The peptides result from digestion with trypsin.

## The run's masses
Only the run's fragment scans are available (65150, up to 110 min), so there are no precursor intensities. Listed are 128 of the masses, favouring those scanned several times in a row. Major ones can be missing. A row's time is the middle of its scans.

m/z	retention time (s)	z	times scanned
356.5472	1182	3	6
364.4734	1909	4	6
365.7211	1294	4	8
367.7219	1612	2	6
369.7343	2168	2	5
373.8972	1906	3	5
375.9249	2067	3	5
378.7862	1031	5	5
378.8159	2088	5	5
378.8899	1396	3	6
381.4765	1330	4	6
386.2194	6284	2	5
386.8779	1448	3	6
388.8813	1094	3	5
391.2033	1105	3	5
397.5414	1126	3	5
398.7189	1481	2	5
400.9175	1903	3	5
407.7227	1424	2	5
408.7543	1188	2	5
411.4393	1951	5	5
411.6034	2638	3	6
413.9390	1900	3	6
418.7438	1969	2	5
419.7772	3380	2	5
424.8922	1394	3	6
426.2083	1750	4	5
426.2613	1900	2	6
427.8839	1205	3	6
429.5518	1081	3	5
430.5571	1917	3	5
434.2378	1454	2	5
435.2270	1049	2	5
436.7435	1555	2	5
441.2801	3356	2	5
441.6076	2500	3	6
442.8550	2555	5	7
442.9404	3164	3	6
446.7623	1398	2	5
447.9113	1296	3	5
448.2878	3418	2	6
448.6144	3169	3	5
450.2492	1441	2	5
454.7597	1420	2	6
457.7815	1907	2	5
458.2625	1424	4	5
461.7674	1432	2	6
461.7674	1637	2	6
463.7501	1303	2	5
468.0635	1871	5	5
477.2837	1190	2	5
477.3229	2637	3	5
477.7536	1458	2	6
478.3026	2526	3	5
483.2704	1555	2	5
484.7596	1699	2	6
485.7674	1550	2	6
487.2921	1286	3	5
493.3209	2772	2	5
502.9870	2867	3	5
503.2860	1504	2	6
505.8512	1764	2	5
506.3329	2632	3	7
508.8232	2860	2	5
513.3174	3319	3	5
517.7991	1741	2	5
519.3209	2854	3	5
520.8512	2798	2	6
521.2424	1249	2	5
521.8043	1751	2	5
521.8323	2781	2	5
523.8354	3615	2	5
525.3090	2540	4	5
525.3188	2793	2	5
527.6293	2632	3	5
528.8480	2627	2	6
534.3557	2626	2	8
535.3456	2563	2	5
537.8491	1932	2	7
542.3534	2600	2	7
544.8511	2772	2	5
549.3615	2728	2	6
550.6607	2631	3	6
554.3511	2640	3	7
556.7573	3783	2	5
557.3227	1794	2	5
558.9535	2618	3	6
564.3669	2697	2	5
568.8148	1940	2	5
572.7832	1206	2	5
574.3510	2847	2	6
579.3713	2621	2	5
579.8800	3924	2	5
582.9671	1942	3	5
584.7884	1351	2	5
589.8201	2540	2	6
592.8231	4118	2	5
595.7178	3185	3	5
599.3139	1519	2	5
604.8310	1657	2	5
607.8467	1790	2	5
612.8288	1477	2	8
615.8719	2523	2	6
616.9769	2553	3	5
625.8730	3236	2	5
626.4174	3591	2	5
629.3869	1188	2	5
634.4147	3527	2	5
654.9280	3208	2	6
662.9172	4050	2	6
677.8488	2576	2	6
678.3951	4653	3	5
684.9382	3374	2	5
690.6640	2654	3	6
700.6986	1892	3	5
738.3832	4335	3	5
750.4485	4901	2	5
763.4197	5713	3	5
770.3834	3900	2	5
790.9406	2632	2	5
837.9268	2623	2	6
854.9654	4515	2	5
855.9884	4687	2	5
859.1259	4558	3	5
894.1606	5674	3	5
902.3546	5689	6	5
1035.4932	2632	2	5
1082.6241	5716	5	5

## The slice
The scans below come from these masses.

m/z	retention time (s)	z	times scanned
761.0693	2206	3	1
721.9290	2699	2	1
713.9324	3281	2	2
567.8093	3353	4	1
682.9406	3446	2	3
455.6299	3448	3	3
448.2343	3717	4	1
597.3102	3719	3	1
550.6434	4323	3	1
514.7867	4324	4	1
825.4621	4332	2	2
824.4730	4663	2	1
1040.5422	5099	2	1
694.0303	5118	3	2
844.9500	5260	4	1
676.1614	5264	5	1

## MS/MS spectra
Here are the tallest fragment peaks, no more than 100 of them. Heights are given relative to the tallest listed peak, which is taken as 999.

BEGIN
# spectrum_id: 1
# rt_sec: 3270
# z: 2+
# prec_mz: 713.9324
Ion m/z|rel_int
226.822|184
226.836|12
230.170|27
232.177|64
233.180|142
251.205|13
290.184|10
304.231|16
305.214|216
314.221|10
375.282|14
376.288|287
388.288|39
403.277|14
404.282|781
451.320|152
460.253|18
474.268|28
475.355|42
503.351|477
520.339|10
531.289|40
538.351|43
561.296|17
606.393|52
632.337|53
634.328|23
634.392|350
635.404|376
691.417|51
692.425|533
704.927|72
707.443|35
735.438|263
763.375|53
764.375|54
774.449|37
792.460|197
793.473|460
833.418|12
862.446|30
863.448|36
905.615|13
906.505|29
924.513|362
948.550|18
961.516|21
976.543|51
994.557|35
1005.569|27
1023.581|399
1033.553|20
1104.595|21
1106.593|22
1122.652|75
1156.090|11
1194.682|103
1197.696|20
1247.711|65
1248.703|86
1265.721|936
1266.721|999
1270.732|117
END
Potential peptides: {"(tmtpro)-VVMTGPSK(tmtpro)": "99%"}
Explained peaks:
305.214	intact tag
376.288	a1
404.282	b1
451.320	y1
475.355	a2
503.351	b2
520.339	y2-18
538.351	y2
606.393	a3
634.392	b3
635.404	y3
692.425	y4
704.927	parent-18^2+
707.443	a4
735.438	b4
774.449	b5-18
792.460	b5
793.473	y5
906.505	y6-18
924.513	y6
948.550	a7
976.543	b7
1005.569	y7-18
1023.581	y7

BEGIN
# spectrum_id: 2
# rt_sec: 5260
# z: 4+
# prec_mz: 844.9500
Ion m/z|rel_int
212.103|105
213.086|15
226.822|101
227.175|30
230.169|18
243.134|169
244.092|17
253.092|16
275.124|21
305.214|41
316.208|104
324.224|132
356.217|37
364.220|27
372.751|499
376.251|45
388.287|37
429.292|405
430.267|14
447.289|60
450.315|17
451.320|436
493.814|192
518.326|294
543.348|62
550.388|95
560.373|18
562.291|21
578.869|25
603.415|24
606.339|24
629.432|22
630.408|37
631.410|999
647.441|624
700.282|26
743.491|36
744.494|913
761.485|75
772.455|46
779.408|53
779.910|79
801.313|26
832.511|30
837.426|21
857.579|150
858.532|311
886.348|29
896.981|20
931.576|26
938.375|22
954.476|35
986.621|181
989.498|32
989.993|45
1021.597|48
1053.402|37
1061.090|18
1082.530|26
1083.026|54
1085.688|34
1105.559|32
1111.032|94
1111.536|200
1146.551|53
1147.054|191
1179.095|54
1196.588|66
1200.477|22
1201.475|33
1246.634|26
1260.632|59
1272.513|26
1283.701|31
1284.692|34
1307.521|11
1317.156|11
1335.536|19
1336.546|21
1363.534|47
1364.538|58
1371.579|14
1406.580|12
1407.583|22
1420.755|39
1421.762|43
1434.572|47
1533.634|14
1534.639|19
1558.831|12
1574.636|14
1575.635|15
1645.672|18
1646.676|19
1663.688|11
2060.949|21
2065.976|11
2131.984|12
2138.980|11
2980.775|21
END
Potential peptides: {"(tmtpro)-AAALILEVAGGEAYADHHDFYPNPVK(tmtpro)": "99%"}
Explained peaks:
212.103	int PN
227.175	int LI
243.134	int LE
244.092	int GGE
253.092	int DH
275.124	int HH
305.214	intact tag
324.224	y3^2+
356.217	int ILE
376.251	b1
447.289	b2
451.320	y1
518.326	b3
550.388	y2
603.415	a4
629.432	y3-18
630.408	y3-17
631.410	b4
647.441	y3
744.494	b5
761.485	y4
779.408	y10^2+
779.910	y10^2+ iso1
857.579	b6
858.532	y5
986.621	b7
989.498	y14^2+
989.993	y14^2+ iso1
1021.597	y6
1082.530	y16^2+
1083.026	y16^2+ iso1
1085.688	b8
1111.032	y17^2+
1111.536	y17^2+ iso1
1146.551	y18^2+
1283.701	y8
1317.156	y21^2+
1420.755	y9
1421.762	y9 iso1

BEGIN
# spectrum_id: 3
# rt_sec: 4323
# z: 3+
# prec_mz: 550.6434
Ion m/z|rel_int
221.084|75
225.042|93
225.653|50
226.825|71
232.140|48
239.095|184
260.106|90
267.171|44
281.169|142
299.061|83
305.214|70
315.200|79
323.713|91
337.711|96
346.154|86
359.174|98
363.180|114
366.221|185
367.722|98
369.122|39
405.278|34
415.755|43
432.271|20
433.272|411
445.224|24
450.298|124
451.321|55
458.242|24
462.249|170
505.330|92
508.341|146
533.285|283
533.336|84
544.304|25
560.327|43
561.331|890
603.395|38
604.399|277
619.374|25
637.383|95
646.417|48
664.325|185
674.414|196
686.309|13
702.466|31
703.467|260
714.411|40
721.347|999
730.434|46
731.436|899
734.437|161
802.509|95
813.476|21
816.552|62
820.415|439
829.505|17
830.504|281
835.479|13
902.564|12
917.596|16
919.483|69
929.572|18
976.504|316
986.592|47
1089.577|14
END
Potential peptides: {"(tmtpro)-QQIGVVGMAVMGR": "99%"}
Explained peaks:
232.140	y2
260.106	int GMA
305.214	intact tag
346.154	y3-17
359.174	int VGMA
363.180	y3
405.278	a1
433.272	b1
445.224	y4-17
462.249	y4
533.285	y5
533.336	a2
544.304	b2-17
561.331	b2
646.417	a3
664.325	y6
674.414	b3
714.411	b4-17
721.347	y7
731.436	b4
802.509	a5
813.476	b5-17
820.415	y8
830.504	b5
919.483	y9
929.572	b6
976.504	y10
986.592	b7
Further peaks fit a co-eluting peptide: (tmtpro)-SLVVLTPEGK(tmtpro) [z=3] - y1 451.321, b2 505.330, y2 508.341, b3 604.399, y3 637.383, b4 703.467, y4 734.437, b5 816.552, y5 835.479, b6 917.596

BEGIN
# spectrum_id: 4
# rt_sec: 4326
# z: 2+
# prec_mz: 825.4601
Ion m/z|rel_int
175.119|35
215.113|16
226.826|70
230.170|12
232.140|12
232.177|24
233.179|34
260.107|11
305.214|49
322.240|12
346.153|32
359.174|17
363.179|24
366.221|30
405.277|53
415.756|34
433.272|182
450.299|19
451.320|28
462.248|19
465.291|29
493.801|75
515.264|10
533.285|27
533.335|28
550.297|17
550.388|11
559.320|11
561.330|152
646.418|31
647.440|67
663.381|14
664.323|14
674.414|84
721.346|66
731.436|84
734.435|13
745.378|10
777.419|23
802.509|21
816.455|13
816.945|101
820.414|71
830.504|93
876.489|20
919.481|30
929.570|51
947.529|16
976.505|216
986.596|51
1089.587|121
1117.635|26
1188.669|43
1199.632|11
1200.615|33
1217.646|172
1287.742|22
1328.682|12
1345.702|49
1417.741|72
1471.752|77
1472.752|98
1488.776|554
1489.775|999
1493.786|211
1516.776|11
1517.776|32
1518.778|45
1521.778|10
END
Same neutral mass as scan 3, in a different charge state and at about the same time. Shared peaks include that scan's y3, y4, y5, y6, y7, y8, y9 and y10.
Potential peptides: {"(tmtpro)-QQIGVVGMAVMGR": "99%"}
Explained peaks:
175.119	y1
215.113	y2-17
232.140	y2
260.107	int GMA
305.214	intact tag
346.153	y3-17
359.174	int VGMA
363.179	y3
405.277	a1
433.272	b1
462.248	y4
533.285	y5
533.335	a2
561.330	b2
646.418	a3
664.323	y6
674.414	b3
721.346	y7
731.436	b4
802.509	a5
816.455	parent-18^2+
816.945	parent-17^2+
820.414	y8
830.504	b5
919.481	y9
929.570	b6
976.505	y10
986.596	b7
1089.587	y11
1117.635	b8
1188.669	b9
1200.615	y12-17
1217.646	y12
1287.742	b10

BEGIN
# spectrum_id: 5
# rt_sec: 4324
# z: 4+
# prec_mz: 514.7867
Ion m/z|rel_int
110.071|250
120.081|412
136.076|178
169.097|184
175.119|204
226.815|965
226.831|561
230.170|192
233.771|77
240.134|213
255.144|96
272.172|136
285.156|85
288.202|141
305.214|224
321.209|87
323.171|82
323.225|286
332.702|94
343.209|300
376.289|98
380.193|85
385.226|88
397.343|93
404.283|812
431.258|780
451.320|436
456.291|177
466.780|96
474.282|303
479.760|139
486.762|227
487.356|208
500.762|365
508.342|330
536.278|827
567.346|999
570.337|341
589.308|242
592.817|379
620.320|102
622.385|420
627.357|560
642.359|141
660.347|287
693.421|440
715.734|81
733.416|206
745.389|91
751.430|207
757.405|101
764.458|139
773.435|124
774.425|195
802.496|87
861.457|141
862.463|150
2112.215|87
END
Potential peptides: {"(tmtpro)-NTTQNHALVLADWLR": "99%"}
Explained peaks:
110.071	H immonium
175.119	y1
288.202	y2
305.214	intact tag
474.282	y3
500.762	b6^2+
536.278	b7^2+
589.308	y4
592.817	b8^2+
642.359	b9^2+
660.347	y5
773.435	y6

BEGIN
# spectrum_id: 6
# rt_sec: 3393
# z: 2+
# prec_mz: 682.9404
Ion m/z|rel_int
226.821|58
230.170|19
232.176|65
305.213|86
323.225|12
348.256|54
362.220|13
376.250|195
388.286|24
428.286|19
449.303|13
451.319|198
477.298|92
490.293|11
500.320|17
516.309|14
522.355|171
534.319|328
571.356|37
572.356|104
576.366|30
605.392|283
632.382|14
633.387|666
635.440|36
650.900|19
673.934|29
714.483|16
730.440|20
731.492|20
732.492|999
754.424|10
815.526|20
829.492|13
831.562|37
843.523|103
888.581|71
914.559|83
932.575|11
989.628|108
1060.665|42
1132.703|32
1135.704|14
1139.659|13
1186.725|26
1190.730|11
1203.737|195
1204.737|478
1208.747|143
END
Potential peptides: {"(tmtpro)-ATGVPLAK(tmtpro)": "99%"}
Explained peaks:
305.213	intact tag
348.256	a1
376.250	b1
449.303	a2
451.319	y1
477.298	b2
516.309	b3-18
522.355	y2
534.319	b3
605.392	a4
633.387	b4
635.440	y3
673.934	parent-18^2+
714.483	y4-18
730.440	b5
732.492	y4
815.526	a6
831.562	y5
843.523	b6
888.581	y6
914.559	b7
989.628	y7

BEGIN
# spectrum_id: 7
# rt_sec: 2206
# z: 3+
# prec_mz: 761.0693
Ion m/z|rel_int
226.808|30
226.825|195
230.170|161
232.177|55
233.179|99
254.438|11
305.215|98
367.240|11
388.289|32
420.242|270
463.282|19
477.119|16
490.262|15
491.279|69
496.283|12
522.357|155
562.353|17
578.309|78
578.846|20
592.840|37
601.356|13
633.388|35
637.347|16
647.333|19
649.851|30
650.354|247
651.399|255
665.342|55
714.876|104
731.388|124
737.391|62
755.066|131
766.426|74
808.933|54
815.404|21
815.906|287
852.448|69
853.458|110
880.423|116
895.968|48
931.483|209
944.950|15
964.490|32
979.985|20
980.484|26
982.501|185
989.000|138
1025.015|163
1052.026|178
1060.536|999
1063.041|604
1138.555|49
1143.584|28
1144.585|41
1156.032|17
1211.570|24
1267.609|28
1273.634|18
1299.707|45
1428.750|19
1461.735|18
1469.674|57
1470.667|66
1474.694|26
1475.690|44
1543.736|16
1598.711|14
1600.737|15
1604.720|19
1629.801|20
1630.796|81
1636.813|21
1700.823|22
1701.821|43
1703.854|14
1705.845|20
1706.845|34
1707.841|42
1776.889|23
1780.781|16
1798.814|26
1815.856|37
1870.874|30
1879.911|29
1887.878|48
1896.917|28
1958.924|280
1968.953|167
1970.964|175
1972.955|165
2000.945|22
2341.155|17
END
Potential peptides: {"(tmtpro)-DASSSK(tmtpro)DESDEK(tmtpro)A": "99%"}
Explained peaks:
305.215	intact tag
420.242	b1
463.282	a2
491.279	b2
522.357	y2
578.309	b3
592.840	b6^2+
633.388	y3-18
637.347	a4
647.333	b4-18
650.354	b7^2+
651.399	y3
665.342	b4
714.876	b8^2+
755.066	parent-18^3+
766.426	y4
808.933	y9^2+
815.906	b10^2+
852.448	y10^2+
853.458	y5
880.423	b11^2+
895.968	y11^2+
931.483	y12^2+
964.490	y6-18
982.501	y6
1299.707	b7
1428.750	b8
1630.796	b10

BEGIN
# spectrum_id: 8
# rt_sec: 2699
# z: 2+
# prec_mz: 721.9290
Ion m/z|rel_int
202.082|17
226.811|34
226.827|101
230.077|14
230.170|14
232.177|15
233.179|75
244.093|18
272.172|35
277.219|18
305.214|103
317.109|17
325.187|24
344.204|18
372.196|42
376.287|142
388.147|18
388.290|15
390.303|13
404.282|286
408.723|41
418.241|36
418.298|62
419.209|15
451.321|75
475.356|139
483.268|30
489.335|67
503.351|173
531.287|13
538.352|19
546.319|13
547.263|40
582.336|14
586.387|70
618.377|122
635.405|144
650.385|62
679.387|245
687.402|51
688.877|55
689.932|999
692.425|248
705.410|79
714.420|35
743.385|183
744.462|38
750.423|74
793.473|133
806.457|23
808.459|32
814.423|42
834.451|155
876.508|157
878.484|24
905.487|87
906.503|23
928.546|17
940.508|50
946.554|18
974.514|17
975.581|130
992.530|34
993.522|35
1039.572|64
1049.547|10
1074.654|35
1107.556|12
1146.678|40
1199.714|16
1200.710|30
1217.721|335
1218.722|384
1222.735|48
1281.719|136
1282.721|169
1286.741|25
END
Relative to scan 1, the neutral mass is about 15.99 Da heavier. The peaks in common include that scan's b1, b2, y1, y2, y3, y4 and y5. Shifted by that mass: that scan's b3 to 650.385, b5 to 808.459, b7 to 992.530, y6 to 940.508, y7 to 1039.572.
Potential peptides: {"(tmtpro)-VVM(ox)TGPSK(tmtpro)": "99%"}
Explained peaks:
305.214	intact tag
376.287	a1
404.282	b1
451.321	y1
475.356	a2
503.351	b2
538.352	y2
586.387	b3-64
618.377	y3-17
635.405	y3
650.385	b3
689.932	parent-64^2+
692.425	y4
793.473	y5
808.459	b5
876.508	y6-64
928.546	b7-64
940.508	y6
975.581	y7-64
992.530	b7
1039.572	y7
Further peaks fit a co-eluting peptide: (tmtpro)-LAESEASNDQAPVQM(ox)PR [z=3] - y2 272.172, y3 419.209, b2 489.335, y4 547.263, b4 705.410, y6 743.385, y7 814.423, b5 834.451, b6 905.487

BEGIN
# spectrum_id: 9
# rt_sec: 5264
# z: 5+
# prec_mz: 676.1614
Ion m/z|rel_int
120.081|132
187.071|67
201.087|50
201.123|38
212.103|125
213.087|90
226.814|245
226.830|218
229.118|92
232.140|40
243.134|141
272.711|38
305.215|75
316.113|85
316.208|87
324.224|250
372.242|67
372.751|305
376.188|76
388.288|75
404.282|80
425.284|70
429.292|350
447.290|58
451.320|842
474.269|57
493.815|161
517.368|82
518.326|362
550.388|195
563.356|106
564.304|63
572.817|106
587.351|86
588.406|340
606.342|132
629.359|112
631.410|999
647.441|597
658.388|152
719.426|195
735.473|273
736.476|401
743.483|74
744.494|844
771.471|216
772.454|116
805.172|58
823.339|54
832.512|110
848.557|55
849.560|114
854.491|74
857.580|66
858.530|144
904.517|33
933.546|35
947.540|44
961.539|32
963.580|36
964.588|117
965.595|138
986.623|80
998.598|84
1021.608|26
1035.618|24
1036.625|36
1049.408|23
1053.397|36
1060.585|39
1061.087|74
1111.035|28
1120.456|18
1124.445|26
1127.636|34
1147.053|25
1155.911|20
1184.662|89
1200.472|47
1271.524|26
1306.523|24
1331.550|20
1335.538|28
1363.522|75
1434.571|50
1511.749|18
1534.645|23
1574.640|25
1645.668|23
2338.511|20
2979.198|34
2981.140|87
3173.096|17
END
Same neutral mass as scan 2, at another charge and at about the same time. The peaks in common include that scan's b7, y1, y2, y3, y3^2+, y5, y6 and y17^2+.
Potential peptides: {"(tmtpro)-AAALILEVAGGEAYADHHDFYPNPVK(tmtpro)": "90%"}
Explained peaks:
120.081	F immonium
305.215	intact tag
324.224	y3^2+
447.290	b2
451.320	y1
518.326	b3
550.388	y2
631.410	b4
647.441	y3
744.494	b5
857.580	b6
858.530	y5
986.623	b7
1021.608	y6
1111.035	y17^2+

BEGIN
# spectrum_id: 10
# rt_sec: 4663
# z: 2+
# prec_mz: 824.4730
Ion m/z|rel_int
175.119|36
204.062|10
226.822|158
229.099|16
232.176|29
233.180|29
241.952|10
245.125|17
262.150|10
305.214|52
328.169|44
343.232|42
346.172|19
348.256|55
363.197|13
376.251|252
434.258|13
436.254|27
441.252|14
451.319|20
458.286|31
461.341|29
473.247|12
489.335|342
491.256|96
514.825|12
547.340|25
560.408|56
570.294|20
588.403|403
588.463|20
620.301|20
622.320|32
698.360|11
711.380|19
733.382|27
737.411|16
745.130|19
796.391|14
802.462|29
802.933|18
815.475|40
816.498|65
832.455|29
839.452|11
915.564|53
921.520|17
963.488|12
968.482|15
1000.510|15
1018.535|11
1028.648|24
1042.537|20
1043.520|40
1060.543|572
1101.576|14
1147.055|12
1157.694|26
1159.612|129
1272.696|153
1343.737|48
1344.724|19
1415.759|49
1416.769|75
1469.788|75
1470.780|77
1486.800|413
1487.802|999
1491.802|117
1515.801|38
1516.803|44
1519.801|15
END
Potential peptides: {"(tmtpro)-ALVPMVIEQTSR": "99%"}
Explained peaks:
175.119	y1
229.099	int PM
245.125	y2-17
262.150	y2
305.214	intact tag
328.169	int VPM
346.172	y3-17
348.256	a1
363.197	y3
376.251	b1
441.252	int LVPM
461.341	a2
473.247	y4-18
489.335	b2
491.256	y4
560.408	a3
570.294	int PMVIE
588.403	b3
620.301	y5
733.382	y6
815.475	parent-18^2+
816.498	b5
832.455	y7
915.564	b6
963.488	y8
1028.648	b7
1042.537	y9-18
1043.520	y9-17
1060.543	y9
1157.694	b8
1159.612	y10
1272.696	y11

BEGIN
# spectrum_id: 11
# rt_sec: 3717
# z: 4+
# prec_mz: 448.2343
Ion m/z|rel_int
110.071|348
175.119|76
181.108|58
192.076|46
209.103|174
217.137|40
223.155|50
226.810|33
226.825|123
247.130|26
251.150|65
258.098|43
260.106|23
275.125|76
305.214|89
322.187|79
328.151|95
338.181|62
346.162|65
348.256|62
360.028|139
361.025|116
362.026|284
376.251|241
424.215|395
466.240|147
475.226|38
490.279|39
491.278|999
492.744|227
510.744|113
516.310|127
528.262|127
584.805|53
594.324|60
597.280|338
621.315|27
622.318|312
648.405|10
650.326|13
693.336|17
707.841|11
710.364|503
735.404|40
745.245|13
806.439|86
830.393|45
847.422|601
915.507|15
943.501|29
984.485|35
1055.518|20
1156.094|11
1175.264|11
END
Potential peptides: {"(tmtpro)-ADMLAHHLMQYR": "99%"}
Explained peaks:
110.071	H immonium
175.119	y1
181.108	int AH-28
209.103	int AH
223.155	int HL-28
247.130	int HH-28
251.150	int HL
260.106	int MQ
275.125	int HH
305.214	intact tag
322.187	int LAH
338.181	y2
346.162	int AHH
348.256	a1
376.251	b1
424.215	y6^2+
466.240	y3
491.278	b2
492.744	y7^2+
528.262	y8^2+
584.805	y9^2+
594.324	a3
597.280	y4
622.318	b3
650.326	y10^2+
693.336	y5-17
707.841	y11^2+
710.364	y5
735.404	b4
806.439	b5
830.393	y6-17
847.422	y6
915.507	a6
943.501	b6
984.485	y7
1055.518	y8

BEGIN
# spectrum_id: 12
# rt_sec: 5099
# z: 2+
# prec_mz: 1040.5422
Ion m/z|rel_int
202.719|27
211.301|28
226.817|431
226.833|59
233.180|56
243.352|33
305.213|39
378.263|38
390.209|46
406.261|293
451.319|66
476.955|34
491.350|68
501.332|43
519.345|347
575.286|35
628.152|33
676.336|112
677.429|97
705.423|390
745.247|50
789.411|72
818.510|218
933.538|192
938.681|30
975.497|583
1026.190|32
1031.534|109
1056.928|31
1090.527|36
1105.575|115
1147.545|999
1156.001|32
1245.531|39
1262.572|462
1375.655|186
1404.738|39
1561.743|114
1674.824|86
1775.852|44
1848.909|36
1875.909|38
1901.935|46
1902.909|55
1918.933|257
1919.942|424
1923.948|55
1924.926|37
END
Potential peptides: {"(tmtpro)-TLWIN(deam)GDWITGQGASR": "99%"}
Explained peaks:
305.213	intact tag
378.263	a1
390.209	y4
406.261	b1
491.350	a2
501.332	b2-18
519.345	b2
575.286	y6
676.336	y7
677.429	a3
705.423	b3
789.411	y8
818.510	b4
933.538	b5
975.497	y9
1031.534	parent-18^2+
1090.527	y10
1105.575	b7
1147.545	y11
1245.531	y12-17
1262.572	y12
1375.655	y13
1404.738	b9
1561.743	y14
1674.824	y15

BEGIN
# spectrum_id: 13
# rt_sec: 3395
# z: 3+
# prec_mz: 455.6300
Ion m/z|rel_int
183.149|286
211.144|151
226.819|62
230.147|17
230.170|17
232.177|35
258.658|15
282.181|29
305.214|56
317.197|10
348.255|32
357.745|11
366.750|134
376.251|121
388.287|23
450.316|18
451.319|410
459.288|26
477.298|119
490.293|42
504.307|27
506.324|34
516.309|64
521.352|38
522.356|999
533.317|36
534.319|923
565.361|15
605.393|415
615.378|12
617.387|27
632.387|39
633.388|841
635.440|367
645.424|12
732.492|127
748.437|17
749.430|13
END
The same neutral mass as scan 6, in a different charge state and at about the same time. Recurring here: that scan's b1, b2, b3, b4, y1, y2, y3 and y4.
Potential peptides: {"(tmtpro)-ATGVPLAK(tmtpro)": "99%"}
Explained peaks:
183.149	int PL-28
211.144	int PL
282.181	int PLA
305.214	intact tag
348.255	a1
366.750	y4^2+
376.251	b1
451.319	y1
459.288	b2-18
477.298	b2
506.324	a3
516.309	b3-18
522.356	y2
534.319	b3
605.393	a4
615.378	b4-18
633.388	b4
635.440	y3
732.492	y4

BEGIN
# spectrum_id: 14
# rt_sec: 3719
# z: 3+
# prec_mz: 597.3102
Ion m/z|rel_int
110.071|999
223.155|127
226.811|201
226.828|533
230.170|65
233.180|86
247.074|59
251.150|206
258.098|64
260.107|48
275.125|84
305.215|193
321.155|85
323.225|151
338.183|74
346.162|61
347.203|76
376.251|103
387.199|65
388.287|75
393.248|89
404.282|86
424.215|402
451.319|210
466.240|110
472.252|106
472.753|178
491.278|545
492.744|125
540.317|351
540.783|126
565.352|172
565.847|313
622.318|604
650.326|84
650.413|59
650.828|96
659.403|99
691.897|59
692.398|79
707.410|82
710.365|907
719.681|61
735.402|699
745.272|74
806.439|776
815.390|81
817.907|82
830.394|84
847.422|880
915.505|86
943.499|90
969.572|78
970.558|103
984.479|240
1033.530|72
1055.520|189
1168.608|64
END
The same neutral mass as scan 11, in a different charge state and at about the same time. The peaks in common include that scan's y3, y5, y6, y6^2+, y7, y7^2+, y8 and y10^2+.
Potential peptides: {"(tmtpro)-ADMLAHHLMQYR": "99%"}
Explained peaks:
110.071	H immonium
223.155	int HL-28
247.074	int DM
251.150	int HL
260.107	int MQ
275.125	int HH
305.215	intact tag
321.155	y2-17
338.183	y2
346.162	int AHH
376.251	b1
424.215	y6^2+
466.240	y3
472.252	b6^2+
491.278	b2
492.744	y7^2+
540.783	b7^2+
622.318	b3
650.326	y10^2+
650.828	y10^2+ iso1
707.410	a4
710.365	y5
735.402	b4
806.439	b5
830.394	y6-17
847.422	y6
915.505	a6
943.499	b6
984.479	y7
1055.520	y8
1168.608	y9

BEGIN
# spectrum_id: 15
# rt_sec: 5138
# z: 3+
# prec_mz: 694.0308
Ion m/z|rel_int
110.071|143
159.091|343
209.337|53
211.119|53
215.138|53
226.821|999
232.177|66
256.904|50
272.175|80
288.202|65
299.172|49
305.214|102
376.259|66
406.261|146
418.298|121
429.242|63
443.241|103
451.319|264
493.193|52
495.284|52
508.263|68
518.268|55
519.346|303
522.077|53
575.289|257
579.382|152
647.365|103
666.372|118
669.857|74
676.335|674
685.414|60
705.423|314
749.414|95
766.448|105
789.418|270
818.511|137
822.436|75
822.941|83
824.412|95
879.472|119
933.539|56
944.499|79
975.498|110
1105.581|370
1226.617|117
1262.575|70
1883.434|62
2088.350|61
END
Same neutral mass as scan 12, in a different charge state. Shared peaks include scan 12's b4, b5, b7, y6, y7, y8, y9 and y12.
Potential peptides: {"(tmtpro)-TLWIN(deam)GDWITGQGASR": "98%"}
Explained peaks:
159.091	W immonium
215.138	int IT
305.214	intact tag
406.261	b1
518.268	y5
519.346	b2
575.289	y6
676.335	y7
705.423	b3
789.418	y8
818.511	b4
933.539	b5
975.498	y9
1105.581	b7
1262.575	y12

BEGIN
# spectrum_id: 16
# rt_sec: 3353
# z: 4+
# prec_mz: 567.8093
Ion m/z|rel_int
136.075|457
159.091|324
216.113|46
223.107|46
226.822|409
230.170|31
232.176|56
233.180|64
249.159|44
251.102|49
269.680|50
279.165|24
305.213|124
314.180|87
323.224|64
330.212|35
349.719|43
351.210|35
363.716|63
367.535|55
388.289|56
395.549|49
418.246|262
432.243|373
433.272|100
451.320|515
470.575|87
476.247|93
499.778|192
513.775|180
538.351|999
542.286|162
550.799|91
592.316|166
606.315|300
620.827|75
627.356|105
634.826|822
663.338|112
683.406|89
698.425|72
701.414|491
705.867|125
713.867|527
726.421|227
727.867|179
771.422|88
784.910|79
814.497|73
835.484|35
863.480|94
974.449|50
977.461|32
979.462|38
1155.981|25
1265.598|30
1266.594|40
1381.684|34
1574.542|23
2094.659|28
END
Potential peptides: {"(tmtpro)-QHGVHYGQGWLYSK(tmtpro)": "99%"}
Explained peaks:
136.075	Y immonium
159.091	W immonium
223.107	int YS-28
251.102	int YS
269.680	y2^2+
305.213	intact tag
314.180	b3^2+
351.210	y3^2+
363.716	b4^2+
432.243	b5^2+
433.272	b1
451.320	y1
513.775	b6^2+
538.351	y2
542.286	b7^2+
606.315	b8^2+
627.356	b3
634.826	b9^2+
683.406	y3-18
698.425	a4
701.414	y3
726.421	b4
727.867	b10^2+
814.497	y4
835.484	a5
863.480	b5

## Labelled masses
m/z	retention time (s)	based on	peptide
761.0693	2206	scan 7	(tmtpro)-DASSSK(tmtpro)DESDEK(tmtpro)A
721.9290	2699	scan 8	(tmtpro)-VVM(ox)TGPSK(tmtpro)
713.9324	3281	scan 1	(tmtpro)-VVMTGPSK(tmtpro)
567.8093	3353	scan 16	(tmtpro)-QHGVHYGQGWLYSK(tmtpro)
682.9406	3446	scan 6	(tmtpro)-ATGVPLAK(tmtpro)
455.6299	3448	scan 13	(tmtpro)-ATGVPLAK(tmtpro)
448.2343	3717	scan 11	(tmtpro)-ADMLAHHLMQYR
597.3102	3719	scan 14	(tmtpro)-ADMLAHHLMQYR
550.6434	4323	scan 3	(tmtpro)-QQIGVVGMAVMGR
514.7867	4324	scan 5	(tmtpro)-NTTQNHALVLADWLR
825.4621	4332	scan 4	(tmtpro)-QQIGVVGMAVMGR
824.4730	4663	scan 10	(tmtpro)-ALVPMVIEQTSR
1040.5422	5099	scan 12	(tmtpro)-TLWIN(deam)GDWITGQGASR
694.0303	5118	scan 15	(tmtpro)-TLWIN(deam)GDWITGQGASR
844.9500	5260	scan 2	(tmtpro)-AAALILEVAGGEAYADHHDFYPNPVK(tmtpro)
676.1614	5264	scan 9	(tmtpro)-AAALILEVAGGEAYADHHDFYPNPVK(tmtpro)